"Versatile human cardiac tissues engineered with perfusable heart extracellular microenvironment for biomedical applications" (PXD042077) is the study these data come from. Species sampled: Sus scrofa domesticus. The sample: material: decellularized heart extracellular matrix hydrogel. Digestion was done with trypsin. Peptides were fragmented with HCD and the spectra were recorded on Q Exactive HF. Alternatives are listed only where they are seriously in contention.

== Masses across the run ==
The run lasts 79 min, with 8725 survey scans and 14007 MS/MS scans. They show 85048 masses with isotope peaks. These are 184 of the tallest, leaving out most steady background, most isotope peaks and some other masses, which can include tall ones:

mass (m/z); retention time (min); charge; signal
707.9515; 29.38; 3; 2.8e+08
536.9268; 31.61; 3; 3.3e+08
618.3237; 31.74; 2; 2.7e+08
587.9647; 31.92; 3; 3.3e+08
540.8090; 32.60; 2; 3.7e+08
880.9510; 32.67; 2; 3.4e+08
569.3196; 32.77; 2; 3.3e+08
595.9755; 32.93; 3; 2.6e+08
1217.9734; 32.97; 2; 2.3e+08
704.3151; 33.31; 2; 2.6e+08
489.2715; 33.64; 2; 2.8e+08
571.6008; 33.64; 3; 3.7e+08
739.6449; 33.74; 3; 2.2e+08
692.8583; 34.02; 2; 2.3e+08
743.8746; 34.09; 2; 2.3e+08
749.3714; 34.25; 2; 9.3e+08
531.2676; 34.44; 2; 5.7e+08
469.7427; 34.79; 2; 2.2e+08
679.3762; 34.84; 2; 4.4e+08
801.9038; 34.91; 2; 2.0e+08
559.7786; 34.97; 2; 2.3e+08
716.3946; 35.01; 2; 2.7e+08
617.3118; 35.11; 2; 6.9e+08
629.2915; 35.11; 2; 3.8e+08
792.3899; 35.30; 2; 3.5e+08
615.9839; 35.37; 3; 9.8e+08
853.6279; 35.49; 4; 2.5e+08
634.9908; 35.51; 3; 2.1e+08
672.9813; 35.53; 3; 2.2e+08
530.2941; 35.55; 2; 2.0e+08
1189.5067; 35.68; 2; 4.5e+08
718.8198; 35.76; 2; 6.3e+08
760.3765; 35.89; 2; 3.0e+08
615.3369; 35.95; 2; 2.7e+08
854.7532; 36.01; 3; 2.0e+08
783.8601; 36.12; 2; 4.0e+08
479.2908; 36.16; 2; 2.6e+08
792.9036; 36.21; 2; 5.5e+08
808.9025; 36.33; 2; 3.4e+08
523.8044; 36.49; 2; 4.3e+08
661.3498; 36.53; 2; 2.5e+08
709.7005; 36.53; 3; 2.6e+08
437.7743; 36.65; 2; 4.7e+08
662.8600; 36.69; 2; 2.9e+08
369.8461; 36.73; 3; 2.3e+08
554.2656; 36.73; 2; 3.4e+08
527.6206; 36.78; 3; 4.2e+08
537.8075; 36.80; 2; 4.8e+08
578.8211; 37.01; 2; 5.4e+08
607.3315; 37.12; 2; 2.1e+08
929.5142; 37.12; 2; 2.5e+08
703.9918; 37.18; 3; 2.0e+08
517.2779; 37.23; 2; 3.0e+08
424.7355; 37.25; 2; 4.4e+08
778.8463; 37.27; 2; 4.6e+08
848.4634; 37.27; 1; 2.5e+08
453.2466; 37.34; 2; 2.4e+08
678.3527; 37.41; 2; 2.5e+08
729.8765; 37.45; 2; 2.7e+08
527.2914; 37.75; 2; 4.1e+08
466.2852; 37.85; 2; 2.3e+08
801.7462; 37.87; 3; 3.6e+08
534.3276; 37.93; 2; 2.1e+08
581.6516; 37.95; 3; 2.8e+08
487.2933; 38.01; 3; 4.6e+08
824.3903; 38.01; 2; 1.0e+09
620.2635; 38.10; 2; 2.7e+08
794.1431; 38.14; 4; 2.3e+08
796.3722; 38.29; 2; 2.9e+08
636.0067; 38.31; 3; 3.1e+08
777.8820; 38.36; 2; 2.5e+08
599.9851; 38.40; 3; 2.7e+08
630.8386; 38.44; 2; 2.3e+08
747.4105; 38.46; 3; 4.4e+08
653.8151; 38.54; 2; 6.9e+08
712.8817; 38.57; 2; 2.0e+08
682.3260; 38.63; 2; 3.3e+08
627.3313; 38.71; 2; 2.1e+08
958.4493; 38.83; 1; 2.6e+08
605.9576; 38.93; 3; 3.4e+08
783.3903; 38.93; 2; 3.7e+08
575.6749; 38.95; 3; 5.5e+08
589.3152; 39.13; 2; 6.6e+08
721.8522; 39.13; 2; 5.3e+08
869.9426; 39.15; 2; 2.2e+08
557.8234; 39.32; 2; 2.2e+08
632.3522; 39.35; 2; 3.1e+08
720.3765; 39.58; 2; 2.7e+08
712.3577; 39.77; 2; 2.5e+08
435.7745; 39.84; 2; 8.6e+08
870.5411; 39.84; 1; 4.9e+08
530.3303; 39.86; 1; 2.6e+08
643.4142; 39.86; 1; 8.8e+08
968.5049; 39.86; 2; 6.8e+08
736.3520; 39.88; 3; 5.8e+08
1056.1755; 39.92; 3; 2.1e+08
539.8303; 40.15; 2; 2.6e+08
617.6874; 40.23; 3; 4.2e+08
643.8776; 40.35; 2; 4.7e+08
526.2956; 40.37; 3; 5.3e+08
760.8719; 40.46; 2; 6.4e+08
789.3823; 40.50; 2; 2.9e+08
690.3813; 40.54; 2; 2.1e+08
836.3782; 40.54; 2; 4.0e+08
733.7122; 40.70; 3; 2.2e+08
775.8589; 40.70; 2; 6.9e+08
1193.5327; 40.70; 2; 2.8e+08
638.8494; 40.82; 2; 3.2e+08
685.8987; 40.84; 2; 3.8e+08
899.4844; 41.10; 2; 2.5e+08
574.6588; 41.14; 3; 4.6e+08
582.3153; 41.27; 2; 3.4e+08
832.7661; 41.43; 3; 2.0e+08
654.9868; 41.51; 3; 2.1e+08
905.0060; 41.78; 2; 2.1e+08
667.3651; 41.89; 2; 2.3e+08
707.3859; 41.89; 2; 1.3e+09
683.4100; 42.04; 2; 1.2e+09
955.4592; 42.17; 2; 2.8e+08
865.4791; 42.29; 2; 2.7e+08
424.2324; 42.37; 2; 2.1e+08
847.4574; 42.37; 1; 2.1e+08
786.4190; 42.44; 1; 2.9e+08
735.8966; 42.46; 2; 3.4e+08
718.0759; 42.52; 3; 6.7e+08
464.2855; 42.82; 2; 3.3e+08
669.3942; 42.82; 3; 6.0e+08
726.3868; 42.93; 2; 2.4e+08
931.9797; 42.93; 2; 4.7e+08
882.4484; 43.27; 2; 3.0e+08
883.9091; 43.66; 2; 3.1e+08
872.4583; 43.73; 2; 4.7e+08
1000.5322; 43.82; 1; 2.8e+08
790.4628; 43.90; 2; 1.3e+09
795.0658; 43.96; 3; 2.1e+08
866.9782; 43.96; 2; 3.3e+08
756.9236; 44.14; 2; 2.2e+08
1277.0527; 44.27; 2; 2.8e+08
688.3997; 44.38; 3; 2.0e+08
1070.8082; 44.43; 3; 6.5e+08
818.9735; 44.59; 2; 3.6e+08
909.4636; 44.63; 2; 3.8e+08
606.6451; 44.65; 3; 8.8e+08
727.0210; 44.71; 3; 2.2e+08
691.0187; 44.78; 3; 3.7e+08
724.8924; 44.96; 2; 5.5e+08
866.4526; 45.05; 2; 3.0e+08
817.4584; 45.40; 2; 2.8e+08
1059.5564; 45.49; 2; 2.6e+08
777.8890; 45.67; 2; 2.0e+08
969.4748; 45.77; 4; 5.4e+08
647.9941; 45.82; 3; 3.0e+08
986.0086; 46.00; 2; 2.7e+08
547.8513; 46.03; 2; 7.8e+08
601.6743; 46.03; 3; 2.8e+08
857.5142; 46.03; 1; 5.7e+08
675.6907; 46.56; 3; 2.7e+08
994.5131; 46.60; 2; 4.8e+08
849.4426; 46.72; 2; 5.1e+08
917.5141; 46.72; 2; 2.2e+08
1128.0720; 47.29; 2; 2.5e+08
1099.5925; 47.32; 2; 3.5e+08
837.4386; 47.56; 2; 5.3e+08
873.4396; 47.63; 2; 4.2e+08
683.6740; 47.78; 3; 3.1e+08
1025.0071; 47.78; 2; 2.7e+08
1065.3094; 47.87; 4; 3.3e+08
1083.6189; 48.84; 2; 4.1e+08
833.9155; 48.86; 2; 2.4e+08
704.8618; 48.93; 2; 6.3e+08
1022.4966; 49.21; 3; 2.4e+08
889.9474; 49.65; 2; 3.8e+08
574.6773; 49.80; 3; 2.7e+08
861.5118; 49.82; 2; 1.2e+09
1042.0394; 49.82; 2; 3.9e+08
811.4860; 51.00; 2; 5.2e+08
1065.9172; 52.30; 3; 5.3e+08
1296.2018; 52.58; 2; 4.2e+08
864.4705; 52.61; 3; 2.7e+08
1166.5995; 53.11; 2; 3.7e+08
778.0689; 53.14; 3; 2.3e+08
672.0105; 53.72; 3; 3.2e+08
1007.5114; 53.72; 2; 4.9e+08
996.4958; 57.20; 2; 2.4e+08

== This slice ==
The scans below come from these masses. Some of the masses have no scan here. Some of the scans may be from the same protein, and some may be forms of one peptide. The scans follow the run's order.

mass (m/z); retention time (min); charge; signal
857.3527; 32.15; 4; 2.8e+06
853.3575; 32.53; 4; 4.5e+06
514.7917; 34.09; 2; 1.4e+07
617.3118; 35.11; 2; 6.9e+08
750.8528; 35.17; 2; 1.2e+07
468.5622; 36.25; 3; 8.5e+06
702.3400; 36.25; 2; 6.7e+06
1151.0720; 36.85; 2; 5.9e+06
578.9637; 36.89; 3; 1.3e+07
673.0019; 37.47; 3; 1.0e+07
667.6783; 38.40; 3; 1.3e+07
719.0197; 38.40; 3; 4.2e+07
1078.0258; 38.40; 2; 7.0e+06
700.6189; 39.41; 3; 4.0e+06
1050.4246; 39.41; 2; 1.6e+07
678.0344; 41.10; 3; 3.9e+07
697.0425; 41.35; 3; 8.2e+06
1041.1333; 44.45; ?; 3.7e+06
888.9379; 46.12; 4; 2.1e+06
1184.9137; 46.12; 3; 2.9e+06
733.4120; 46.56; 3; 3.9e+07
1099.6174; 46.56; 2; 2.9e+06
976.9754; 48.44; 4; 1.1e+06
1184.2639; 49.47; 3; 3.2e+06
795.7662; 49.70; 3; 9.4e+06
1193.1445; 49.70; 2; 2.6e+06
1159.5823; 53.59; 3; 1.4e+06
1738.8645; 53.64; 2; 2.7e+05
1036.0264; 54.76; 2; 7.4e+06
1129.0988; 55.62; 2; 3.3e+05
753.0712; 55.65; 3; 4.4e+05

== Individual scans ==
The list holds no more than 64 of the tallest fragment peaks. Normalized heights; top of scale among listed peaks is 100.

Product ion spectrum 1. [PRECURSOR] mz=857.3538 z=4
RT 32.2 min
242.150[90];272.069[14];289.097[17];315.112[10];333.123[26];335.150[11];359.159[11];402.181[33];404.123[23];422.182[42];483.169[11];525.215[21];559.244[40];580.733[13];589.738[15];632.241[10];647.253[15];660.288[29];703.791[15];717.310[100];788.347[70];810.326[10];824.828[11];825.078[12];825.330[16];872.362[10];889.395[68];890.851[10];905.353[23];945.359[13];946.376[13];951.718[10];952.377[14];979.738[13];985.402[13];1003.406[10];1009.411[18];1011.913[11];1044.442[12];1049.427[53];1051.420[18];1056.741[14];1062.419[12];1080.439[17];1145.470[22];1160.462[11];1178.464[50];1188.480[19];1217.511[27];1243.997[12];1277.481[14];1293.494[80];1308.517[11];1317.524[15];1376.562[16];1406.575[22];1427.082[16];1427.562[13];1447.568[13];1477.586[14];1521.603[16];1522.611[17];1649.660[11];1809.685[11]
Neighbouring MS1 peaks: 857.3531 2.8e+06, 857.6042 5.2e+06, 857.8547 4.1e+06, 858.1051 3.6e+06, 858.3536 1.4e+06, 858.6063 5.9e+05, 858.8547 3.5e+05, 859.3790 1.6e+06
Annotation: 242.15 (b2); 289.10 (internal QC[Carbamidomethyl]); 315.11 (internal C[Carbamidomethyl]AT-H2O); 333.12 (internal C[Carbamidomethyl]AT); 335.15 (y2); 359.16 (y6++); 402.18 (b3); 404.12 (internal C[Carbamidomethyl]QD); 422.18 (y3); 525.22 (y9++); 559.24 (y4); 580.73 (y10-H2O++); 589.74 (y10++); 647.25 (y11++); 660.29 (y5); 703.79 (y12++); 717.31 (y6); 788.35 (y7); 825.33 (y14++); 872.36 (y8-NH3); 889.40 (y8); 905.35 (y15++); 946.38 (y16-NH3++); 951.72 (y24+++); 985.40 (y25+++); 1003.41 (y17-NH3++); 1011.91 (y17++); 1049.43 (y9); 1062.42 (y27+++); 1080.44 (y18++); 1160.46 (y10-H2O); 1178.46 (y10); 1188.48 (y20++); 1244.00 (y21-NH3++); 1293.49 (y11); 1308.52 (y22-NH3++); 1406.58 (y12); 1427.08 (y24++); 1477.59 (y25++); 1521.60 (y13); 1522.61 (y13 isotope); 1649.66 (y14); 1809.69 (y15)
Best candidate: IQC[Carbamidomethyl]ATGYEQSEHNVC[Carbamidomethyl]QDIDEC[Carbamidomethyl]TAGTHSC[Carbamidomethyl]R (prob. 99%)
From: EGF-containing fibulin-like extracellular matrix protein 1 (EFEMP1, A0A4X1WBU1)

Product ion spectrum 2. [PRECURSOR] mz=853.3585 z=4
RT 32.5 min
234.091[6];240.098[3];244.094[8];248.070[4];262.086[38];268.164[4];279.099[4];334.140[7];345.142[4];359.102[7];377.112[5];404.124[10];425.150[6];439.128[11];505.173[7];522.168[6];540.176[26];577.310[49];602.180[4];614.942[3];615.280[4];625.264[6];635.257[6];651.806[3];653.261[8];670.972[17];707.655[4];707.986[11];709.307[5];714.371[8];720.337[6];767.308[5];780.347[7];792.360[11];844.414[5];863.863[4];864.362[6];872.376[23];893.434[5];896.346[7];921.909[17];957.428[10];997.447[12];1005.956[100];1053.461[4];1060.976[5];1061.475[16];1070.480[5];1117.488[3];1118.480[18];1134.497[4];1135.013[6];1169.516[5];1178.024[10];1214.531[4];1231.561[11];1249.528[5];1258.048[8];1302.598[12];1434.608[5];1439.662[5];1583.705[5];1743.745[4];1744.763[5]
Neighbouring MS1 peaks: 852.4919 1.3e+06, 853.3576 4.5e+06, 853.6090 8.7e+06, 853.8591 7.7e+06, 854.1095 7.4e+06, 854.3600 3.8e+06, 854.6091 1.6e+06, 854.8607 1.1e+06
Annotation: 234.09 (a2); 244.09 (internal NE); 248.07 (internal C[Carbamidomethyl]S); 262.09 (b2); 268.16 (internal PAV); 279.10 (internal YD); 345.14 (internal SEQ); 359.10 (internal EC[Carbamidomethyl]S-H2O); 377.11 (internal EC[Carbamidomethyl]S); 404.12 (internal NEC[Carbamidomethyl]); 425.15 (b3); 439.13 (internal C[Carbamidomethyl]YD); 505.17 (internal C[Carbamidomethyl]SEQ); 522.17 (b4-H2O); 540.18 (b4); 577.31 (y5); 614.94 (y16+++); 615.28 (y16+++ isotope); 625.26 (a5); 651.81 (y11++); 653.26 (b5); 670.97 (y18+++); 720.34 (y12++); 767.31 (b6); 792.36 (y14++); 844.41 (y7); 863.86 (y15-NH3++); 864.36 (y15-NH3++ isotope); 872.38 (y15++); 896.35 (b7); 921.91 (y16++); 957.43 (y17++); 997.45 (y18-NH3++); 1005.96 (y18++); 1060.98 (y19-H2O++); 1061.48 (y19-NH3++); 1118.48 (y9); 1134.50 (y20++); 1169.52 (y21-NH3++); 1178.02 (y21++); 1214.53 (y10-NH3); 1231.56 (y10); 1249.53 (y22-NH3++); 1258.05 (y22++); 1302.60 (y11); 1439.66 (y12); 1583.71 (y14); 1743.75 (y15)
Best candidate: TC[Carbamidomethyl]YDINEC[Carbamidomethyl]SEQPAVC[Carbamidomethyl]GSHAIC[Carbamidomethyl]NNH[Oxidation]PGTFR (prob. 45%); or TC[Carbamidomethyl]YDINEC[Carbamidomethyl]SEQPAVC[Carbamidomethyl]GSHAIC[Carbamidomethyl]NNHP[Oxidation]GTFR (prob. 10%)
The doubt is over which residue is modified.
From: Nidogen-1 (A0A8D0Z7S0), if the peptide is right

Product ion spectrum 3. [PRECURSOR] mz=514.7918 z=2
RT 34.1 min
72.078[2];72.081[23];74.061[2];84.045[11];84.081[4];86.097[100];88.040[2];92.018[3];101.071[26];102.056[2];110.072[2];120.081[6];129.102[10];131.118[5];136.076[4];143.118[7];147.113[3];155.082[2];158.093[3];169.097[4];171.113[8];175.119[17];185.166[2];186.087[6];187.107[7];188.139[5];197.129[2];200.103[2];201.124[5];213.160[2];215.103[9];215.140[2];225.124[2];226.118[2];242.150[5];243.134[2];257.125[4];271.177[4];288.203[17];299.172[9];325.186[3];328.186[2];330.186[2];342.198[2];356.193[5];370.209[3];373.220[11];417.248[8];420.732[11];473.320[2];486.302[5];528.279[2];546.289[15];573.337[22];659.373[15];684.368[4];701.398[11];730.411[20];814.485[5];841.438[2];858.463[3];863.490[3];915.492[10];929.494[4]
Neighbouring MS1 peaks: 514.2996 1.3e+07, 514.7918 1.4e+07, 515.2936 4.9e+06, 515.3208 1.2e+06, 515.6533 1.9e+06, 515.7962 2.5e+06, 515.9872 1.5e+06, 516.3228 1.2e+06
Annotation: 84.05 (immonium E-H2O); 86.10 (immonium L/I); 101.07 (immonium Q); 102.06 (immonium E); 143.12 (a2); 158.09 (y1-NH3); 171.11 (b2); 175.12 (y1); 186.09 (internal GQ); 200.10 (internal QA); 215.14 (internal LE-CO); 225.12 (internal LE-H2O); 243.13 (internal LE); 257.13 (internal GQA); 271.18 (a3); 288.20 (y2); 299.17 (b3); 330.19 (y5++); 370.21 (b4); 417.25 (y3); 420.73 (y7-H2O++); 528.28 (y4-H2O); 546.29 (y4); 659.37 (y5); 730.41 (y6); 841.44 (y7-NH3); 858.46 (y7); 915.49 (y8)
Best candidate: LGQALEELR (prob. 99%)
From: Smoothelin (A0A8D0LSN2)

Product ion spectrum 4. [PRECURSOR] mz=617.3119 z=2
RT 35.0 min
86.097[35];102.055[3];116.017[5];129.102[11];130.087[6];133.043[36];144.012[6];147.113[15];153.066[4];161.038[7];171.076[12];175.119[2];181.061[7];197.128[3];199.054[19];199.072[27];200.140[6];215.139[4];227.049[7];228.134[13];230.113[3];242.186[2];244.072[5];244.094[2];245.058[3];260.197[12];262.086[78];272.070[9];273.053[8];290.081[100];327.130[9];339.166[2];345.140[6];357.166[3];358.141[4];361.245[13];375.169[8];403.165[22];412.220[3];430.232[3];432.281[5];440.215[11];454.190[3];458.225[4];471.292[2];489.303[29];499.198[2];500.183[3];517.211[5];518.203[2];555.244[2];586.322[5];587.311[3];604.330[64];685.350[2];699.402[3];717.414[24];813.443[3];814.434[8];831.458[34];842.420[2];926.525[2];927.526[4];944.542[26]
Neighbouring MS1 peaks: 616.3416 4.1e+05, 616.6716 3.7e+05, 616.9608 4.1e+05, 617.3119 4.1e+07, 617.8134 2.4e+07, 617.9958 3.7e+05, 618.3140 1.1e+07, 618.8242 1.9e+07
Annotation: 86.10 (immonium L/I); 102.06 (immonium E); 129.10 (y1-H2O); 130.09 (y1-NH3); 133.04 (a1); 147.11 (y1); 197.13 (internal TL-H2O); 200.14 (internal LN-CO); 215.14 (internal TL); 228.13 (internal LN); 242.19 (y2-H2O); 260.20 (y2); 262.09 (a2); 272.07 (b2-H2O); 290.08 (b2); 361.25 (y3); 375.17 (a3); 403.17 (b3); 499.20 (b4-H2O); 500.18 (b4-NH3); 517.21 (b4); 699.40 (y7-H2O); 717.41 (y7); 813.44 (y8-H2O); 814.43 (y8-NH3); 831.46 (y8); 926.53 (y9-H2O); 944.54 (y9)
Best candidate: C[Carbamidomethyl]ELNSAPTTLK (prob. 75%)

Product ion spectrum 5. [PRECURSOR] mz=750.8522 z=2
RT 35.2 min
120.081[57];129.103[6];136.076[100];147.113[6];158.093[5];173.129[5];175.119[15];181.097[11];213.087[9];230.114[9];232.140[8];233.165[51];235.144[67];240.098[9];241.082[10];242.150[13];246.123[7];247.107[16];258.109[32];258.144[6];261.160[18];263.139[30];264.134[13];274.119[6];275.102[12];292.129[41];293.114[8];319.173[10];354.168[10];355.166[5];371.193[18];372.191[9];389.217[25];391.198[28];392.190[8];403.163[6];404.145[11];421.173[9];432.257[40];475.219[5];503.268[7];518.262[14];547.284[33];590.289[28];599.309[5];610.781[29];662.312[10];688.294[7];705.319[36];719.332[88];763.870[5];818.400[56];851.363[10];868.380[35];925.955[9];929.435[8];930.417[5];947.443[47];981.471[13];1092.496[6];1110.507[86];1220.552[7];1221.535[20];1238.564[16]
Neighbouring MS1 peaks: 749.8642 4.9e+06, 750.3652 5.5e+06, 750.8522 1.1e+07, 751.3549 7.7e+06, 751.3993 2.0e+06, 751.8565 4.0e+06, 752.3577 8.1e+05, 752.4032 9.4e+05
Annotation: 136.08 (immonium Y); 158.09 (y1-NH3); 175.12 (y1); 232.14 (y2); 235.14 (a2); 258.14 (internal LSG); 263.14 (b2); 264.13 (internal YQ-CO); 275.10 (internal YE-H2O); 292.13 (internal YQ); 293.11 (internal YE); 319.17 (y3); 391.20 (b3); 403.16 (internal QYE-H2O); 421.17 (internal QYE); 432.26 (y4); 547.28 (y5); 610.78 (y11-H2O++); 662.31 (y6); 719.33 (y7); 818.40 (y8); 929.44 (y9-H2O); 930.42 (y9-NH3); 947.44 (y9); 1092.50 (y10-H2O); 1110.51 (y10); 1220.55 (y11-H2O); 1221.54 (y11-NH3); 1238.56 (y11)
Best candidate: VYQYEVGDDLSGR (prob. 99%)
From: Spectrin alpha chain, non-erythrocytic 1 (SPTAN1, A0A8D1ZZX4)

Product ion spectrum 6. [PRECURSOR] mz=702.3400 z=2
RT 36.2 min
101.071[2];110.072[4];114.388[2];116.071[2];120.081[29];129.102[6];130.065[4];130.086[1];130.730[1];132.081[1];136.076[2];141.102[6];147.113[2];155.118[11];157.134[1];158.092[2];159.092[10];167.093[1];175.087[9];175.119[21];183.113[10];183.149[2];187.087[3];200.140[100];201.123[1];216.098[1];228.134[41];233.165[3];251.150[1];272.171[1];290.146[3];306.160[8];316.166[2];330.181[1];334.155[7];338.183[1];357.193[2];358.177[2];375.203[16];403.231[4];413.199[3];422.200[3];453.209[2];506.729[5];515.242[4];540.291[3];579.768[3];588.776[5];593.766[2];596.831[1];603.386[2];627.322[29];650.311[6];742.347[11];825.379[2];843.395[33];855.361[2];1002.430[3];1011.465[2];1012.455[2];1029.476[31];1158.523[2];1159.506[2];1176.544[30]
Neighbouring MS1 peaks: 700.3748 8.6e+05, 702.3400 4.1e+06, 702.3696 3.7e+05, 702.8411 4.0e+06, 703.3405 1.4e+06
Annotation: 110.07 (immonium H); 120.08 (immonium F); 158.09 (y1-NH3); 159.09 (immonium W); 175.12 (y1); 200.14 (a2); 228.13 (b2); 251.15 (internal HL); 290.15 (y2); 306.16 (internal FW-CO); 334.16 (internal FW); 338.18 (internal SHL); 357.19 (b3-H2O); 358.18 (b3-NH3); 375.20 (b3); 403.23 (y3); 413.20 (y7-H2O++); 422.20 (y7++); 453.21 (internal DSHL); 506.73 (y8-NH3++); 515.24 (y8++); 540.29 (y4); 579.77 (y9-H2O++); 588.78 (y9++); 627.32 (y5); 742.35 (y6); 825.38 (y7-H2O); 843.40 (y7); 1011.47 (y8-H2O); 1012.46 (y8-NH3); 1029.48 (y8); 1176.54 (y9)
Best candidate: NIFWTDSHLDR (prob. 99%)
From: Nidogen-1 (A0A8D0Z7S0)

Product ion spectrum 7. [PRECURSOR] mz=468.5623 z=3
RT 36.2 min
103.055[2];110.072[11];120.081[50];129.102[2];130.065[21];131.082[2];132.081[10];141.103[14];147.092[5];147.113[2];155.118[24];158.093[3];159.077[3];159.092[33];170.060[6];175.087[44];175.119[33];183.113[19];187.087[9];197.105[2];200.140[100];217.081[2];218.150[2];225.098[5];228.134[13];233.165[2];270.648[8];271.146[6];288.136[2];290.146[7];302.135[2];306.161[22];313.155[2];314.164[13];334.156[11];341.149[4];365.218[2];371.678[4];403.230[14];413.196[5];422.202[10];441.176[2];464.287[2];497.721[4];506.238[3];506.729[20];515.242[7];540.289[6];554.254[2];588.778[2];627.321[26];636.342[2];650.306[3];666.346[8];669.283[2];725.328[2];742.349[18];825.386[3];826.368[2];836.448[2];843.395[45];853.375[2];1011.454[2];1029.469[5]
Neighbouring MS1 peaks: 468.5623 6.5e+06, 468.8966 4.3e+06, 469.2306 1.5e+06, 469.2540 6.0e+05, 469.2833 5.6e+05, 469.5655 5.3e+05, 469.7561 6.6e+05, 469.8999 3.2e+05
The same neutral mass as scan 6, in a different charge state and at about the same time. Shared peaks include that scan's y4, y5, y6, y7, y7++, y8, y8++ and y9++.
Annotation: 110.07 (immonium H); 120.08 (immonium F); 158.09 (y1-NH3); 159.09 (immonium W); 175.12 (y1); 197.11 (internal SH-CO); 200.14 (a2); 217.08 (internal TD); 225.10 (internal SH); 228.13 (b2); 270.65 (y4++); 288.14 (internal WT); 290.15 (y2); 306.16 (internal FW-CO); 314.16 (y5++); 334.16 (internal FW); 371.68 (y6++); 403.23 (y3); 413.20 (y7-H2O++); 422.20 (y7++); 441.18 (internal TDSH); 506.24 (y8-H2O++); 506.73 (y8-NH3++); 515.24 (y8++); 540.29 (y4); 588.78 (y9++); 627.32 (y5); 725.33 (y6-NH3); 742.35 (y6); 825.39 (y7-H2O); 826.37 (y7-NH3); 843.40 (y7); 1029.47 (y8)
Best candidate: NIFWTDSHLDR (prob. 99%)
From: Nidogen-1 (A0A8D0Z7S0)

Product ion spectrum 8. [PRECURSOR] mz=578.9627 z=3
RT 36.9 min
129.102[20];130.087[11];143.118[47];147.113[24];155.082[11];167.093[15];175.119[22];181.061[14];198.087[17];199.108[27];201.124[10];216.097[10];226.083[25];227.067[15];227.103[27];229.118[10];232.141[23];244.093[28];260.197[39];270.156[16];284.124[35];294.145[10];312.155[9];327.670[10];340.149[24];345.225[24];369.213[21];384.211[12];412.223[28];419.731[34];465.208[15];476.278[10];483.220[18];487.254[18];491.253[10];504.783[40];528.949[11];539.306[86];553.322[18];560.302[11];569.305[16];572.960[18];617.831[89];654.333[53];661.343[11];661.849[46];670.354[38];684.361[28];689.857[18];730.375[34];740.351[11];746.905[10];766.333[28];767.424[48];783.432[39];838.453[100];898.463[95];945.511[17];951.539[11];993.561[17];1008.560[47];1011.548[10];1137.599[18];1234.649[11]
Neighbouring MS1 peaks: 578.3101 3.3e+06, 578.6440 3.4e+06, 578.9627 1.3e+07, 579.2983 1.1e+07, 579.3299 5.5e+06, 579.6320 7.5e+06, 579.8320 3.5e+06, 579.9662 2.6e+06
Annotation: 175.12 (y1); 199.11 (internal PE-CO); 201.12 (internal DL-CO); 216.10 (a2); 226.08 (b2-H2O); 227.07 (b2-NH3); 227.10 (internal PE); 229.12 (internal DL); 232.14 (y2); 244.09 (b2); 270.16 (y4++); 284.12 (internal PEG); 327.67 (y5++); 340.15 (b3-NH3); 345.23 (y3); 384.21 (y6++); 419.73 (y7++); 476.28 (y8++); 483.22 (b5-H2O); 504.78 (y9++); 539.31 (y4); 560.30 (y10-H2O++); 569.31 (y10++); 572.96 (prec-H2O+++); 617.83 (y11++); 654.33 (y5); 661.34 (y12++); 689.86 (y13++); 766.33 (b8-H2O); 838.45 (y7); 951.54 (y8); 1008.56 (y9); 1137.60 (y10); 1234.65 (y11)
Best candidate: QDLGSPEGIALDH[Carbamidomethyl]LGR (prob. 90%)
From: Nidogen-1 (A0A8D0Z7S0)

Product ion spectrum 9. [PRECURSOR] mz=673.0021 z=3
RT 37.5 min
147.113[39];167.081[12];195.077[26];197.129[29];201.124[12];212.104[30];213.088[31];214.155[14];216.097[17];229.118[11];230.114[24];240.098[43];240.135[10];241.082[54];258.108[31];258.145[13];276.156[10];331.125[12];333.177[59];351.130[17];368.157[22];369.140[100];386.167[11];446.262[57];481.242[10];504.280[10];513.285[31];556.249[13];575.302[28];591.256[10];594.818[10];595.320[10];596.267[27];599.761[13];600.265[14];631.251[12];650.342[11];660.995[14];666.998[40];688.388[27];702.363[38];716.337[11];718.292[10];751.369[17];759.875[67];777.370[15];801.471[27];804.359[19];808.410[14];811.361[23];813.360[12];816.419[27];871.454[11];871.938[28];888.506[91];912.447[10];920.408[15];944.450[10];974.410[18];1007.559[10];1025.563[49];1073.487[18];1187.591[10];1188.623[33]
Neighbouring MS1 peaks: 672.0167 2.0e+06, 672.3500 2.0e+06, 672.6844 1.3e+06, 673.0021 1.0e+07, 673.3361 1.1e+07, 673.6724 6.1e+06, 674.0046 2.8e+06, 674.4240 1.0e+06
Annotation: 147.11 (y1); 201.12 (internal SL); 216.10 (internal SQ); 229.12 (internal ID); 230.11 (a2); 240.10 (b2-H2O); 241.08 (b2-NH3); 258.11 (b2); 258.15 (y2-H2O); 276.16 (y2); 331.13 (internal DSQ); 333.18 (y3); 368.16 (b3-H2O); 369.14 (b3-NH3); 386.17 (b3); 446.26 (y4); 481.24 (b4-H2O); 504.28 (y9-H2O++); 513.29 (y9++); 556.25 (b9-H2O++); 575.30 (y5); 594.82 (y10++); 595.32 (y10++ isotope); 596.27 (b5-H2O); 599.76 (b10-H2O++); 600.27 (b10-H2O++ isotope); 667.00 (prec-H2O+++); 688.39 (y6); 702.36 (y12++); 751.37 (y13-NH3++); 759.88 (y13++); 777.37 (b13-H2O++); 801.47 (y7); 811.36 (b7-H2O); 816.42 (y14++); 871.94 (y15-NH3++); 888.51 (y8); 1007.56 (y9-H2O); 1025.56 (y9); 1188.62 (y10)
Best candidate: QEQIDSQYHSLLELGEK (prob. 99%)
From: a variant or close relative of Spectrin alpha chain, non-erythrocytic 1 (SPTAN1, A0A8D1ZZX4)

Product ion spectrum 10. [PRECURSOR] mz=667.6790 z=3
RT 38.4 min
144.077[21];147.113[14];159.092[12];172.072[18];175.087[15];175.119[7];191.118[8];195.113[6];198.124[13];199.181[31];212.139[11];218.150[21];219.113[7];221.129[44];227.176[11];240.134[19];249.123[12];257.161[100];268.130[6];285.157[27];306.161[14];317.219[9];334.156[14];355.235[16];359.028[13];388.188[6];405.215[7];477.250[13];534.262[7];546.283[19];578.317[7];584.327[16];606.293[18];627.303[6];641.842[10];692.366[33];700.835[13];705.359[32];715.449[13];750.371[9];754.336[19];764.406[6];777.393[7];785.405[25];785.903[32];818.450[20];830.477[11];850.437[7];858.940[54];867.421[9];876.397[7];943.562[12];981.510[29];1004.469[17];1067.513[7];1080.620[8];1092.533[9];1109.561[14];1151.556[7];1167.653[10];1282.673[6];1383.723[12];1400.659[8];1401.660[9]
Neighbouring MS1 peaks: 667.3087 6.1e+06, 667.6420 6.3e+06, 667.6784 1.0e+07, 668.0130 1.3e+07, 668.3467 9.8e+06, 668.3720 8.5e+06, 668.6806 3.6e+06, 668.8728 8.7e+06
Annotation: 144.08 (a1); 147.11 (y1); 159.09 (immonium W); 172.07 (b1); 218.15 (y2); 257.16 (a2); 268.13 (b2-NH3); 285.16 (b2); 306.16 (internal FW-CO); 317.22 (y3); 334.16 (internal FW); 584.33 (y10++); 641.84 (y11++); 692.37 (y12++); 715.45 (y6); 785.41 (y13++); 785.90 (y13++ isotope); 830.48 (y7); 858.94 (y14++); 943.56 (y8); 1080.62 (y9); 1167.65 (y10); 1282.67 (y11); 1383.72 (y12)
Best candidate: [Carbamidomethyl]-NIFWTDSHLDRIEVAK (prob. 85%)
From: Nidogen-1 (A0A8D0Z7S0)

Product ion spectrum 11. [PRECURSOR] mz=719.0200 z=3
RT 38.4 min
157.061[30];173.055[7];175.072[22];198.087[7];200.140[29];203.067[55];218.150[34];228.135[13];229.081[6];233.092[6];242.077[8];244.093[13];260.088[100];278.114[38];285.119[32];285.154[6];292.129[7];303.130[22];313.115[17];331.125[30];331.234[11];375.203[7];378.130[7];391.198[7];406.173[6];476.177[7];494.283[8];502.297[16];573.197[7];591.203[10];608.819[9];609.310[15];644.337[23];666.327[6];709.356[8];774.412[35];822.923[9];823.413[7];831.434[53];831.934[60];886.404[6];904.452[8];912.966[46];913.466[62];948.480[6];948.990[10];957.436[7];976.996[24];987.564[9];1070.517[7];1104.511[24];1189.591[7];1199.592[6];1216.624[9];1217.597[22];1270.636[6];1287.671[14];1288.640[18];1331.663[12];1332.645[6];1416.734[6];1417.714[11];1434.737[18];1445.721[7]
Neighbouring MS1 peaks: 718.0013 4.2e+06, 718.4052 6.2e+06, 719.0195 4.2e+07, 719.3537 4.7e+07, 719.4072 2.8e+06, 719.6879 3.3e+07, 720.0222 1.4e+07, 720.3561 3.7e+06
Annotation: 173.06 (internal DG); 175.07 (a2); 200.14 (y2-H2O); 203.07 (b2); 218.15 (y2); 228.14 (internal NI); 242.08 (b3-H2O); 244.09 (internal DGA); 260.09 (b3); 278.11 (internal YN); 285.15 (internal LGN); 292.13 (internal GAY); 303.13 (a4); 313.12 (b4-H2O); 331.13 (b4); 331.23 (y3); 375.20 (internal NIF); 391.20 (internal YNI); 406.17 (internal GAYN); 476.18 (b5-H2O); 494.28 (y9++); 502.30 (y5); 591.20 (b6-NH3); 608.82 (y11++); 644.34 (y12++); 709.36 (y13-NH3++); 774.41 (y14++); 822.92 (y15-NH3++); 831.43 (y15++); 831.93 (y15++ isotope); 904.45 (y16-NH3++); 912.97 (y16++); 913.47 (y16++ isotope); 948.48 (y17++); 948.99 (y17++ isotope); 977.00 (y18++); 987.56 (y9); 1199.59 (y11-NH3); 1216.62 (y11); 1270.64 (y12-NH3); 1287.67 (y12); 1416.73 (y13-H2O); 1417.71 (y13-NH3); 1434.74 (y13)
Best candidate: SDGAYNIFANDRESLGNLAK (prob. 99%)
From: Nidogen-1 (A0A8D0Z7S0)

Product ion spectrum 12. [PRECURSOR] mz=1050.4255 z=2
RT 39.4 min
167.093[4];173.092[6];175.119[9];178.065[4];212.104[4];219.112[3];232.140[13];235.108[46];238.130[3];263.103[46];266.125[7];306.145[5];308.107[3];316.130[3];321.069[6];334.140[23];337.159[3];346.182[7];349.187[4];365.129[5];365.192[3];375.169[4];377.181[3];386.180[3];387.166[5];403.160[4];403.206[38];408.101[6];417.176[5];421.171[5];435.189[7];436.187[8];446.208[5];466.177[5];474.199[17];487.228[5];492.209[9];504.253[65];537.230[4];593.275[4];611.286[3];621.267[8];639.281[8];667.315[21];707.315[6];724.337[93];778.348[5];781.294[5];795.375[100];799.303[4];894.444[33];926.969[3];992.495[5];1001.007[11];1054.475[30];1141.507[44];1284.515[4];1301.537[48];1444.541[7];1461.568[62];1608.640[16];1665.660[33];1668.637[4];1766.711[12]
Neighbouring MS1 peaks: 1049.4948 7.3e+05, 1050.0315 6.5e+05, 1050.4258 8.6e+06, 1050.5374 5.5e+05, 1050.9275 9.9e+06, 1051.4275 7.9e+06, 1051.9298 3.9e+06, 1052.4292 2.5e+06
Annotation: 173.09 (internal AT); 175.12 (y1); 219.11 (internal FA); 232.14 (y2); 235.11 (a2); 263.10 (b2); 306.15 (a3); 308.11 (internal FC[Carbamidomethyl]); 316.13 (b3-H2O); 321.07 (internal C[Carbamidomethyl]C[Carbamidomethyl]); 334.14 (b3); 346.18 (y3); 365.13 (internal GFC[Carbamidomethyl]); 377.18 (internal FATG); 386.18 (y4-NH3); 403.21 (y4); 408.10 (internal C[Carbamidomethyl]C[Carbamidomethyl]S); 417.18 (b4-H2O); 435.19 (b4); 466.18 (internal TGFC[Carbamidomethyl]); 474.20 (b5-H2O); 487.23 (y5-NH3); 492.21 (b5); 504.25 (y5); 611.29 (a6); 621.27 (b6-H2O); 639.28 (b6); 667.32 (y6); 707.32 (y7-NH3); 724.34 (y7); 778.35 (y8-NH3); 781.29 (b7-H2O); 795.38 (y8); 799.30 (b7); 894.44 (y9); 1054.48 (y10); 1141.51 (y11); 1284.52 (y12-NH3); 1301.54 (y12); 1444.54 (y13-NH3); 1461.57 (y13); 1608.64 (y14); 1665.66 (y15); 1766.71 (y16)
Best candidate: DFATGFC[Carbamidomethyl]C[Carbamidomethyl]SC[Carbamidomethyl]VAGYTGNGR (prob. 99%)
From: Nidogen-1 (A0A8D0Z7S0)

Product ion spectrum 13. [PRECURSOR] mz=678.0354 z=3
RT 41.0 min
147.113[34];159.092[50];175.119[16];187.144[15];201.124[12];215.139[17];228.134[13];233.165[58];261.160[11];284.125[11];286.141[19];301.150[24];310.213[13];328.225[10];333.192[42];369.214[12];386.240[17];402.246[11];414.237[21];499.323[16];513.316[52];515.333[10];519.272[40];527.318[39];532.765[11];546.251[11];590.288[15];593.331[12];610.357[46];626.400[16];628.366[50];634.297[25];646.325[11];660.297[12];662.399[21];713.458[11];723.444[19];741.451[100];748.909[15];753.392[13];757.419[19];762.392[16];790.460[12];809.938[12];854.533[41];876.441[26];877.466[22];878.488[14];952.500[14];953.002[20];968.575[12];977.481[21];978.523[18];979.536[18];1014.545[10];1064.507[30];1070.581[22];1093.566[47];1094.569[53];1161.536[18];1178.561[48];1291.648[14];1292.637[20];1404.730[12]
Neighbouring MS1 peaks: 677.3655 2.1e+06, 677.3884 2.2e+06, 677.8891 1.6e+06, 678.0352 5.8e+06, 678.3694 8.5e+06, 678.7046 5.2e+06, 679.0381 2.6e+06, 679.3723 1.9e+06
Annotation: 147.11 (y1); 159.09 (immonium W); 187.14 (internal LT-CO); 215.14 (internal LT); 228.13 (internal LN); 284.13 (b3-NH3); 286.14 (internal GDI); 301.15 (b3); 310.21 (internal ILT-H2O); 328.23 (internal ILT); 333.19 (y2); 386.24 (a4); 414.24 (b4); 499.32 (a5); 519.27 (y3); 527.32 (b5); 532.77 (y8++); 610.36 (b6-H2O); 628.37 (b6); 634.30 (y4); 646.33 (y10++); 713.46 (a7); 723.44 (b7-H2O); 741.45 (b7); 748.91 (b14-NH3++); 753.39 (y12++); 757.42 (b14++); 762.39 (y5); 809.94 (y13++); 854.53 (b8); 876.44 (y6); 952.50 (y16++); 953.00 (y16++ isotope); 968.58 (b9); 977.48 (y7); 1064.51 (y8); 1161.54 (y9-NH3); 1178.56 (y9); 1291.65 (y10); 1404.73 (y11)
Best candidate: KGDILTLLNSTNKDWWK (prob. 99%)
From: Spectrin alpha chain, non-erythrocytic 1 (SPTAN1, A0A8D1ZZX4)

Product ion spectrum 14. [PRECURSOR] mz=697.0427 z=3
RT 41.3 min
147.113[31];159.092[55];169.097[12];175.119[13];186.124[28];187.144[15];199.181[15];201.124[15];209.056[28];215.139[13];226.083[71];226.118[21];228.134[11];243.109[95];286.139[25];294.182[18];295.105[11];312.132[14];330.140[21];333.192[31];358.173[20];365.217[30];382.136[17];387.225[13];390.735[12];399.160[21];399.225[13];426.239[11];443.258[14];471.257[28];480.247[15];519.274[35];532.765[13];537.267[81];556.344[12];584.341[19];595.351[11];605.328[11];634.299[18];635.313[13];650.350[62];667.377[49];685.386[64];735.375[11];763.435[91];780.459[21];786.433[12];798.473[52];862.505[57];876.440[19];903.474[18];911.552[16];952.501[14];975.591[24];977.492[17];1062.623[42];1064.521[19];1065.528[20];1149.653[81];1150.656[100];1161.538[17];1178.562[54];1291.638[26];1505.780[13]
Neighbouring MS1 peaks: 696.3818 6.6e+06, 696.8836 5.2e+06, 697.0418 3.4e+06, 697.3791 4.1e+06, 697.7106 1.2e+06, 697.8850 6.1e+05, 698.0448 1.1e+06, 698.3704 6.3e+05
Relative to scan 13, the neutral mass is about 57.02 Da heavier. Recurring here: scan 13's y4, y6, y7, y8, y8++, y9, y10 and y16++. Shifted by that mass: that scan's b3 to 358.17, b4 to 471.26, b5 to 584.34, b6 to 685.39, b7 to 798.47.
Annotation: 147.11 (y1); 159.09 (immonium W); 186.12 (b1); 226.12 (b2-NH3); 286.14 (internal GDI); 333.19 (y2); 358.17 (b3); 390.74 (b7-H2O++); 399.23 (internal GDIL); 443.26 (a4); 471.26 (b4); 480.25 (y7-H2O++); 519.27 (y3); 532.77 (y8++); 556.34 (a5); 584.34 (b5); 634.30 (y4); 667.38 (b6-H2O); 685.39 (b6); 780.46 (b7-H2O); 798.47 (b7); 876.44 (y6); 911.55 (b8); 952.50 (y16++); 977.49 (y7); 1064.52 (y8); 1065.53 (y8 isotope); 1161.54 (y9-NH3); 1178.56 (y9); 1291.64 (y10); 1505.78 (y12)
Best candidate: [Carbamidomethyl]-KGDILTLLNSTNKDWWK (prob. 70%)
From: Spectrin alpha chain, non-erythrocytic 1 (SPTAN1, A0A8D1ZZX4), if the peptide is right

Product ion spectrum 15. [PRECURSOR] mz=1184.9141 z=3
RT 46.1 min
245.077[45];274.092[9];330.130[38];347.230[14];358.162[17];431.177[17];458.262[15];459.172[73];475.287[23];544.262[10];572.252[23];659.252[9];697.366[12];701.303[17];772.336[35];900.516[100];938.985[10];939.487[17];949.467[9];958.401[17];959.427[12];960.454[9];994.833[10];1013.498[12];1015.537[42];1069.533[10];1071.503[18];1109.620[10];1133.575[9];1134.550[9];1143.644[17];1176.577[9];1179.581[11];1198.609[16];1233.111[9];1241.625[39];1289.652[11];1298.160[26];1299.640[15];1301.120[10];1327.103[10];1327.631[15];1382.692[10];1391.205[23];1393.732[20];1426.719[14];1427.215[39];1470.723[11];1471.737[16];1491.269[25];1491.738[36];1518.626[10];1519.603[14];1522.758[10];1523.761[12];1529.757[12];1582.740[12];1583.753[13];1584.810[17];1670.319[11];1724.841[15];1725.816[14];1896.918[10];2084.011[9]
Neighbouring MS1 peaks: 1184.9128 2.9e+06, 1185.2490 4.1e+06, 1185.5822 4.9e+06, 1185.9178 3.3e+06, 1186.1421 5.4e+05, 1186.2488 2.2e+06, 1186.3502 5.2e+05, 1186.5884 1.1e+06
Annotation: 245.08 (internal DE); 330.13 (b3); 347.23 (y3); 358.16 (internal DEI); 431.18 (a4); 458.26 (y4-NH3); 459.17 (b4); 475.29 (y4); 544.26 (a5); 572.25 (b5); 697.37 (y12++); 701.30 (b6); 772.34 (b7); 900.52 (y8); 949.47 (b17-H2O++); 958.40 (b8); 1015.54 (y9); 1069.53 (y19++); 1071.50 (b9); 1133.58 (y20++); 1143.64 (y10); 1233.11 (y22-NH3++); 1241.63 (y22++); 1289.65 (y11-NH3); 1298.16 (y23++); 1327.10 (b23++); 1382.69 (y24-NH3++); 1391.21 (y24++); 1393.73 (y12); 1426.72 (y25++); 1427.22 (y25++ isotope); 1491.27 (y26++); 1522.76 (y13); 1523.76 (y13 isotope); 1724.84 (y15); 1896.92 (y17)
Best candidate: DVDEIEAWISEKLQTASDESYKDPTNIQLSK (prob. 99%)
From: Spectrin alpha chain, non-erythrocytic 1 (SPTAN1, A0A8D1ZZX4)

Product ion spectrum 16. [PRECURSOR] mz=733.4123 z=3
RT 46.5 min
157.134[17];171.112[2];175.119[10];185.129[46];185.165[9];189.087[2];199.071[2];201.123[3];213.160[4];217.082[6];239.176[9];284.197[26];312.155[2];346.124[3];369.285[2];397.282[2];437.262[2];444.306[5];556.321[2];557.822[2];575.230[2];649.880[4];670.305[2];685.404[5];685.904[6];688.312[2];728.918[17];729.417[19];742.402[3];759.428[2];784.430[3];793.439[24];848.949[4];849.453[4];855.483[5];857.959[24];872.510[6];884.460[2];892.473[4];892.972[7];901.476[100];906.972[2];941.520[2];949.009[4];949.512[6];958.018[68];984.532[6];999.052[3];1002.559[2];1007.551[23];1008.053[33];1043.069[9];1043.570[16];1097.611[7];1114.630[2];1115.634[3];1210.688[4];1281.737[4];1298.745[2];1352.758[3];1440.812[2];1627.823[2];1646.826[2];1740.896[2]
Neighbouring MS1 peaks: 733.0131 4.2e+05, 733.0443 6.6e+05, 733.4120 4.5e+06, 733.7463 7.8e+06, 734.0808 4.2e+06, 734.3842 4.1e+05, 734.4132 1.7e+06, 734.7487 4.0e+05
Annotation: 157.13 (a2); 171.11 (internal AV); 175.12 (y1); 185.13 (b2); 185.17 (internal VL-CO); 189.09 (internal SE-CO); 199.07 (internal SE-H2O); 201.12 (internal LS); 213.16 (internal VL); 217.08 (internal SE); 284.20 (b3); 346.12 (internal SEE); 369.29 (a4); 397.28 (b4); 444.31 (y3); 556.32 (y4-NH3); 557.82 (y8++); 649.88 (y10++); 685.40 (y11++); 685.90 (y11++ isotope); 728.92 (y12++); 729.42 (y12++ isotope); 742.40 (b7); 759.43 (y5); 784.43 (y13-H2O++); 793.44 (y13++); 848.95 (y14-H2O++); 849.45 (y14-NH3++); 855.48 (y6-NH3); 857.96 (y14++); 872.51 (y6); 892.47 (y15-H2O++); 892.97 (y15-H2O++ isotope); 901.48 (y15++); 949.01 (y16-H2O++); 949.51 (y16-NH3++); 958.02 (y16++); 984.53 (y7-NH3); 1007.55 (y17++); 1008.05 (y17++ isotope); 1043.07 (y18++); 1043.57 (y18++ isotope); 1097.61 (y8-NH3); 1114.63 (y8); 1115.63 (y8 isotope); 1210.69 (y9-NH3); 1281.74 (y10-NH3); 1352.76 (y11-NH3)
Best candidate: LAVLSEESAALLELWELRR (prob. 99%)
From: Spectrin alpha chain, non-erythrocytic 1 (SPTAN1, A0A8D1ZZX4)

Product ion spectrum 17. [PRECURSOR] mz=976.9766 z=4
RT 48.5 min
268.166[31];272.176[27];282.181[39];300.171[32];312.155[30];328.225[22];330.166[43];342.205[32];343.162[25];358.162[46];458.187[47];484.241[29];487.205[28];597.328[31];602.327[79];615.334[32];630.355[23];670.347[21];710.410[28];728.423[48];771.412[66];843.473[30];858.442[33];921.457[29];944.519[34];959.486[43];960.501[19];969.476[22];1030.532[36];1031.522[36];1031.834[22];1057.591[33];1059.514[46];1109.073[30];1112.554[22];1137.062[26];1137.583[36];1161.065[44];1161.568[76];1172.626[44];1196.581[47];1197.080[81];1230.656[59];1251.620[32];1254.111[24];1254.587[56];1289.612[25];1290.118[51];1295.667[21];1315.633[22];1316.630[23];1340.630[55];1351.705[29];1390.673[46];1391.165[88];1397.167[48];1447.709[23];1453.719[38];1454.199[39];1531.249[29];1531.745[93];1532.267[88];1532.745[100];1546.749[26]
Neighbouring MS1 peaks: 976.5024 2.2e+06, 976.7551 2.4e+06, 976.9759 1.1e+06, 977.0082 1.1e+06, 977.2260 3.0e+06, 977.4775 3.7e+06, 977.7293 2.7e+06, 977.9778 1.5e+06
Annotation: 312.16 (internal DLT-H2O); 330.17 (internal DLT); 343.16 (b3); 358.16 (internal EDI); 458.19 (b4); 487.21 (internal EDIE); 630.36 (y5); 843.47 (y7); 944.52 (y8); 969.48 (y25+++); 1031.52 (y26+++); 1057.59 (y9); 1059.51 (b27+++); 1112.55 (b9); 1137.06 (y20++); 1172.63 (y10); 1315.63 (y23++); 1397.17 (y24++); 1453.72 (y25++); 1531.75 (b26++); 1546.75 (y26++)
Best candidate: NVEDIELWLYEVEGH[Carbamidomethyl]LASDDYGKDLTNVQNLQK (prob. 25%)
From: Spectrin alpha chain, non-erythrocytic 1 (SPTAN1, A0A8D1ZZX4), if the peptide is right

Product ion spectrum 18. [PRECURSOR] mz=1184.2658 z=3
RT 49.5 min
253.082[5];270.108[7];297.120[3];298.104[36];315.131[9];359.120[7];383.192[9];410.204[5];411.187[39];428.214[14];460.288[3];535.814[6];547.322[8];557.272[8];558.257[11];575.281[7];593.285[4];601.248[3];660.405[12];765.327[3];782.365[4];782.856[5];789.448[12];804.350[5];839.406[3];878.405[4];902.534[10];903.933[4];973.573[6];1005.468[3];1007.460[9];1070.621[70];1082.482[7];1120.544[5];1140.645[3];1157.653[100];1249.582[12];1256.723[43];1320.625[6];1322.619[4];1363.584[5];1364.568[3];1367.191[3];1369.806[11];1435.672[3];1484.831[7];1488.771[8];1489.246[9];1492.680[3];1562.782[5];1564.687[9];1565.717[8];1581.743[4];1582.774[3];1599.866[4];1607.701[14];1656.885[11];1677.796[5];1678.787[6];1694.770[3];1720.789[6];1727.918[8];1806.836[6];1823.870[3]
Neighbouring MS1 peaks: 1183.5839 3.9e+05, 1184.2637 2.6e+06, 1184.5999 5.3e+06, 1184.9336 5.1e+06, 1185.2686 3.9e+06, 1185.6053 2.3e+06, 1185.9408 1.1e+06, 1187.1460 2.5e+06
Annotation: 297.12 (b2-H2O); 298.10 (b2-NH3); 315.13 (b2); 359.12 (internal AGDD); 410.20 (b3-H2O); 411.19 (b3-NH3); 428.21 (b3); 460.29 (y4); 535.81 (y10++); 547.32 (y5); 557.27 (b4-H2O); 558.26 (b4-NH3); 575.28 (b4); 593.29 (internal PFGPGH); 660.41 (y6); 782.37 (b14-H2O++); 782.86 (b14-NH3++); 789.45 (y7); 839.41 (b15-NH3++); 902.53 (y8); 903.93 (b16-NH3++); 973.57 (y9); 1070.62 (y10); 1082.48 (b20-H2O++); 1157.65 (y11); 1256.72 (y12); 1369.81 (y13); 1435.67 (b13-NH3); 1484.83 (y14); 1488.77 (y29++); 1581.74 (b14); 1599.87 (y15); 1656.89 (y16); 1677.80 (b15-NH3); 1678.79 (b15-NH3 isotope); 1727.92 (y17); 1806.84 (b16-NH3); 1823.87 (b16)
Best candidate: QE[Carbamidomethyl]LFPFGPGHGDLELEAGDDLVSPALELSTALR (prob. 45%)
From: Nidogen-1 (A0A8D0Z7S0), if the peptide is right

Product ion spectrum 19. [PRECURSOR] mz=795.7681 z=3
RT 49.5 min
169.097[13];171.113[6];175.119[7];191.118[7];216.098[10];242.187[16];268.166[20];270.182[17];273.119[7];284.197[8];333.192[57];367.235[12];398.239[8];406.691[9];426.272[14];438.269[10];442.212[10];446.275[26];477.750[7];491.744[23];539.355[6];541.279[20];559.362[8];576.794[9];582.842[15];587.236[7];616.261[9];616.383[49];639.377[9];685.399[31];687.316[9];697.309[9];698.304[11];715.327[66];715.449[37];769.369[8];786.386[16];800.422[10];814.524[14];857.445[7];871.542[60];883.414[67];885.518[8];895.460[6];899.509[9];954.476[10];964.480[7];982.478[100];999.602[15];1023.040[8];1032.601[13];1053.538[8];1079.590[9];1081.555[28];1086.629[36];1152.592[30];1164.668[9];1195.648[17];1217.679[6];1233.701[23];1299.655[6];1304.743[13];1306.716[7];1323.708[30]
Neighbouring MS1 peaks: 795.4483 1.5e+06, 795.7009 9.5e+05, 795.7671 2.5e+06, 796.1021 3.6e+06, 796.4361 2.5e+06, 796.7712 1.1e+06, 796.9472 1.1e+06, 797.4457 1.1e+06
Annotation: 169.10 (internal PA); 171.11 (internal AV); 216.10 (internal SQ); 268.17 (internal VPA); 270.18 (internal AVV); 273.12 (internal SQG); 284.20 (internal GLI); 333.19 (y2); 367.24 (internal VPAV); 406.69 (b7++); 438.27 (internal PAVVA); 442.21 (b8++); 446.28 (y3); 491.74 (b9++); 541.28 (b10++); 559.36 (y4); 576.79 (b11++); 616.26 (b5); 616.38 (y5); 697.31 (b6-H2O); 698.30 (b6-NH3); 715.33 (b6); 715.45 (y6); 786.39 (b15++); 814.52 (y7); 871.54 (y8); 883.41 (b8); 885.52 (y17++); 964.48 (b9-H2O); 982.48 (b9); 999.60 (y9); 1081.56 (b10); 1086.63 (y10); 1152.59 (b11); 1233.70 (y11); 1299.66 (b12); 1304.74 (y12)
Best candidate: KDEDQVPAVVAFSQGVVGLIWK (prob. 99%)
From: Nidogen-1 (A0A8D0Z7S0)

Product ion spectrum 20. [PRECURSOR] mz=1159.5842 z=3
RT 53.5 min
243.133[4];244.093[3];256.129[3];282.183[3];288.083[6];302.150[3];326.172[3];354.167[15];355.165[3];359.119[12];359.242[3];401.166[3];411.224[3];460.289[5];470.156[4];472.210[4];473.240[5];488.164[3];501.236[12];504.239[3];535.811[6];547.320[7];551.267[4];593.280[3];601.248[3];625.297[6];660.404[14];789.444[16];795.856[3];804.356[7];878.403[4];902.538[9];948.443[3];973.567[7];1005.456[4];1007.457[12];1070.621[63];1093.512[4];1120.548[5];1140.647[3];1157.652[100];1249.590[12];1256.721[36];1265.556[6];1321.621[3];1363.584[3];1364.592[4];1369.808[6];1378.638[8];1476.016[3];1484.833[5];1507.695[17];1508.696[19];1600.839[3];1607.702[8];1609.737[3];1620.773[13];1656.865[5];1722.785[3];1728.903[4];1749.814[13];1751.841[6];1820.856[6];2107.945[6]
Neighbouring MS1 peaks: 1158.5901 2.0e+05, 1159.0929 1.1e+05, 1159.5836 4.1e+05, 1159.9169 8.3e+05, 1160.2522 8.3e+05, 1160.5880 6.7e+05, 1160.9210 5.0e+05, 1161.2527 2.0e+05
Annotation: 243.13 (internal EL); 244.09 (internal AGD); 256.13 (internal SPA); 282.18 (internal PAL); 288.08 (internal GDD); 302.15 (internal PFG); 326.17 (a3); 354.17 (b3); 359.12 (internal AGDD); 359.24 (y3); 401.17 (internal GDDL); 411.22 (internal PALE); 460.29 (y4); 473.24 (a4); 501.24 (b4); 535.81 (y10++); 547.32 (y5); 593.28 (internal PFGPGH); 660.40 (y6); 789.44 (y7); 902.54 (y8); 973.57 (y9); 1070.62 (y10); 1093.51 (b10); 1157.65 (y11); 1256.72 (y12); 1265.56 (b12); 1369.81 (y13); 1378.64 (b13); 1484.83 (y14); 1507.70 (b14); 1508.70 (b14 isotope); 1620.77 (b15); 1656.87 (y16); 1749.81 (b16); 1820.86 (b17); 2107.95 (b20)
Best candidate: [Gln->pyro-Glu]-QELFPFGPGHGDLELEAGDDLVSPALELSTALR (prob. 99%)
From: Nidogen-1 (A0A8D0Z7S0)

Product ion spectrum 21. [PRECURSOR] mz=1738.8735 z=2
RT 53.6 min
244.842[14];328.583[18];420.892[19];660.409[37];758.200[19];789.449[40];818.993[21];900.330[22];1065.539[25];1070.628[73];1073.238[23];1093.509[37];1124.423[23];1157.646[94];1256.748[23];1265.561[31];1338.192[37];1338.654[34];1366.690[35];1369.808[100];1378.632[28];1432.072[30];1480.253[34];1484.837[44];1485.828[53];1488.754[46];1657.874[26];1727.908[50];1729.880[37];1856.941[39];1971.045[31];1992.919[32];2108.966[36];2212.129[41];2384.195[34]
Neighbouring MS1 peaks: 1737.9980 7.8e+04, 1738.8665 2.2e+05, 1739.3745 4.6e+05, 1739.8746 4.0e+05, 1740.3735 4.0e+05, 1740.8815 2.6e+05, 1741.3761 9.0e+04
Same neutral mass as scan 20, in a different charge state and at about the same time. Shared peaks include scan 20's b12, b13, y6, y7, y10, y11, y13 and y14.
Annotation: 660.41 (y6); 789.45 (y7); 1070.63 (y10); 1093.51 (b10); 1157.65 (y11); 1265.56 (b12); 1338.19 (y26++); 1366.69 (y27++); 1369.81 (y13); 1378.63 (b13); 1480.25 (y29-NH3++); 1484.84 (y14); 1485.83 (y14 isotope); 1488.75 (y29++); 1727.91 (y17); 1729.88 (prec-H2O++); 1856.94 (y18); 1992.92 (b19); 2212.13 (y21); 2384.20 (y23)
Best candidate: [Gln->pyro-Glu]-QELFPFGPGHGDLELEAGDDLVSPALELSTALR (prob. 90%)
From: Nidogen-1 (A0A8D0Z7S0)

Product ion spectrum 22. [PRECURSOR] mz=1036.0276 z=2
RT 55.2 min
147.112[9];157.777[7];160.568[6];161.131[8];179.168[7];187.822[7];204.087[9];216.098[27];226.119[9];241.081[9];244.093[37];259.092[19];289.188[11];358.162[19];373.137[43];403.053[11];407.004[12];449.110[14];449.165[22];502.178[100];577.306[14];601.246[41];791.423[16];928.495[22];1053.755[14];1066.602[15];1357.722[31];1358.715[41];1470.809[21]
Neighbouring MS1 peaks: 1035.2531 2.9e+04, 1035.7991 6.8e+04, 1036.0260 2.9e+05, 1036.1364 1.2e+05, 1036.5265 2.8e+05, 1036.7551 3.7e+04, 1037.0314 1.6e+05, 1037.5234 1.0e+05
Annotation: none
Best candidate: none found

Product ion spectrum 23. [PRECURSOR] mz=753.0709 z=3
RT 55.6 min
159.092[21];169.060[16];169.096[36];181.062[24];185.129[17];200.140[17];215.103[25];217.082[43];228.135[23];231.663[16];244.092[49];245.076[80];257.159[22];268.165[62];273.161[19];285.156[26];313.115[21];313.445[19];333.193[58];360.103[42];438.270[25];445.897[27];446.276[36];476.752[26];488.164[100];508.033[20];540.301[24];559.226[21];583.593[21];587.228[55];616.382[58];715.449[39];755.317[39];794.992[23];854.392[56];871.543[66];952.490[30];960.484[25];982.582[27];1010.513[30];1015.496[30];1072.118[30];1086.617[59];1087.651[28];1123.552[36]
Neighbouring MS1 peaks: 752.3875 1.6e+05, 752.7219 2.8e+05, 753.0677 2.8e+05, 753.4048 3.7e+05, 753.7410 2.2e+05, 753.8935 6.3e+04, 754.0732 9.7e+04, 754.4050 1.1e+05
Against scan 19, the neutral mass is about 128.09 Da lighter. The peaks in common include that scan's y2, y3, y5, y6, y8 and y10. Moved by the same mass: that scan's b5 to 488.16 (b4 here), b6 to 587.23 (b5 here), b8 to 755.32 (b7 here), b9 to 854.39 (b8 here).
Annotation: 159.09 (immonium W); 169.10 (internal PA); 200.14 (internal QV-CO); 217.08 (a2); 228.14 (internal QV); 244.09 (internal DQ); 245.08 (b2); 268.17 (internal VPA); 285.16 (internal QGV); 333.19 (y2); 360.10 (b3); 438.27 (internal PAVVA); 446.28 (y3); 488.16 (b4); 587.23 (b5); 616.38 (y5); 715.45 (y6); 755.32 (b7); 854.39 (b8); 871.54 (y8); 982.58 (y9-NH3); 1086.62 (y10)
Best candidate: DEDQVPAVVAFSQGVVGLIWK (prob. 99%)
From: Nidogen-1 (A0A8D0Z7S0)

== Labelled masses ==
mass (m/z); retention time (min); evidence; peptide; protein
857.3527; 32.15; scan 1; IQC[Carbamidomethyl]ATGYEQSEHNVC[Carbamidomethyl]QDIDEC[Carbamidomethyl]TAGTHSC[Carbamidomethyl]R; EFEMP1
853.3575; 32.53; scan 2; TC[Carbamidomethyl]YDINEC[Carbamidomethyl]SEQPAVC[Carbamidomethyl]GSHAIC[Carbamidomethyl]NNH[Oxidation]PGTFR (only a guess); Nidogen-1 (A0A8D0Z7S0), if the peptide is right
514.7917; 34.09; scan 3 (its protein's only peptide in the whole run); LGQALEELR; Smoothelin (A0A8D0LSN2) (rests on one peptide)
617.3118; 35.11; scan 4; C[Carbamidomethyl]ELNSAPTTLK (uncertain); -
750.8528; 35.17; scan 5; VYQYEVGDDLSGR; SPTAN1
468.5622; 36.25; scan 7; NIFWTDSHLDR; Nidogen-1 (A0A8D0Z7S0)
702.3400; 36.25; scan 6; NIFWTDSHLDR; Nidogen-1 (A0A8D0Z7S0)
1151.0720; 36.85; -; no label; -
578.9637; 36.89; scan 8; QDLGSPEGIALDH[Carbamidomethyl]LGR; Nidogen-1 (A0A8D0Z7S0)
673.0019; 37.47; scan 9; QEQIDSQYHSLLELGEK; a variant or close relative of SPTAN1
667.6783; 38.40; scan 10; [Carbamidomethyl]-NIFWTDSHLDRIEVAK; Nidogen-1 (A0A8D0Z7S0)
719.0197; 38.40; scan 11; SDGAYNIFANDRESLGNLAK; Nidogen-1 (A0A8D0Z7S0)
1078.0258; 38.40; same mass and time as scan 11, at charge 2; SDGAYNIFANDRESLGNLAK; Nidogen-1 (A0A8D0Z7S0)
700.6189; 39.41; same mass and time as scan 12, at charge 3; DFATGFC[Carbamidomethyl]C[Carbamidomethyl]SC[Carbamidomethyl]VAGYTGNGR; Nidogen-1 (A0A8D0Z7S0)
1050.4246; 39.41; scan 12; DFATGFC[Carbamidomethyl]C[Carbamidomethyl]SC[Carbamidomethyl]VAGYTGNGR; Nidogen-1 (A0A8D0Z7S0)
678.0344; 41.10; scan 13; KGDILTLLNSTNKDWWK; SPTAN1
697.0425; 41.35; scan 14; [Carbamidomethyl]-KGDILTLLNSTNKDWWK (uncertain); SPTAN1, if the peptide is right
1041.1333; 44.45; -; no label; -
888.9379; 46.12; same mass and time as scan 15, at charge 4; DVDEIEAWISEKLQTASDESYKDPTNIQLSK; SPTAN1
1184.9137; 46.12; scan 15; DVDEIEAWISEKLQTASDESYKDPTNIQLSK; SPTAN1
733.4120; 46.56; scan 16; LAVLSEESAALLELWELRR; SPTAN1
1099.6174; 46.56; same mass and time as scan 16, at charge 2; LAVLSEESAALLELWELRR; SPTAN1
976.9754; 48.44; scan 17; NVEDIELWLYEVEGH[Carbamidomethyl]LASDDYGKDLTNVQNLQK (only a guess); SPTAN1, if the peptide is right
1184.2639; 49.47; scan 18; QE[Carbamidomethyl]LFPFGPGHGDLELEAGDDLVSPALELSTALR (only a guess); Nidogen-1 (A0A8D0Z7S0), if the peptide is right
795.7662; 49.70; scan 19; KDEDQVPAVVAFSQGVVGLIWK; Nidogen-1 (A0A8D0Z7S0)
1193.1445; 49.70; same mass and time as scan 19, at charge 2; KDEDQVPAVVAFSQGVVGLIWK; Nidogen-1 (A0A8D0Z7S0)
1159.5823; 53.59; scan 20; [Gln->pyro-Glu]-QELFPFGPGHGDLELEAGDDLVSPALELSTALR; Nidogen-1 (A0A8D0Z7S0)
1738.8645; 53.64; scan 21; [Gln->pyro-Glu]-QELFPFGPGHGDLELEAGDDLVSPALELSTALR; Nidogen-1 (A0A8D0Z7S0)
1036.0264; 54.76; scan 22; no label; -
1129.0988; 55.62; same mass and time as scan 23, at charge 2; DEDQVPAVVAFSQGVVGLIWK; Nidogen-1 (A0A8D0Z7S0)
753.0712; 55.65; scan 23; DEDQVPAVVAFSQGVVGLIWK; Nidogen-1 (A0A8D0Z7S0)

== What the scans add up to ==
- Scans 5, 9, 13, 15 and 16: 5 peptides of Spectrin alpha chain, non-erythrocytic 1 (SPTAN1, A0A8D1ZZX4) or of its close relatives. Scans 14 and 17 may belong here too.
- Scans 6, 7, 8, 10, 11, 12, 19, 20, 21 and 23: 8 peptides of Nidogen-1 (A0A8D0Z7S0). These scans cover residues 32-64, 210-251, 402-420 and 1012-1043 of its 1241 residues. Scans 2 and 18 may belong here too.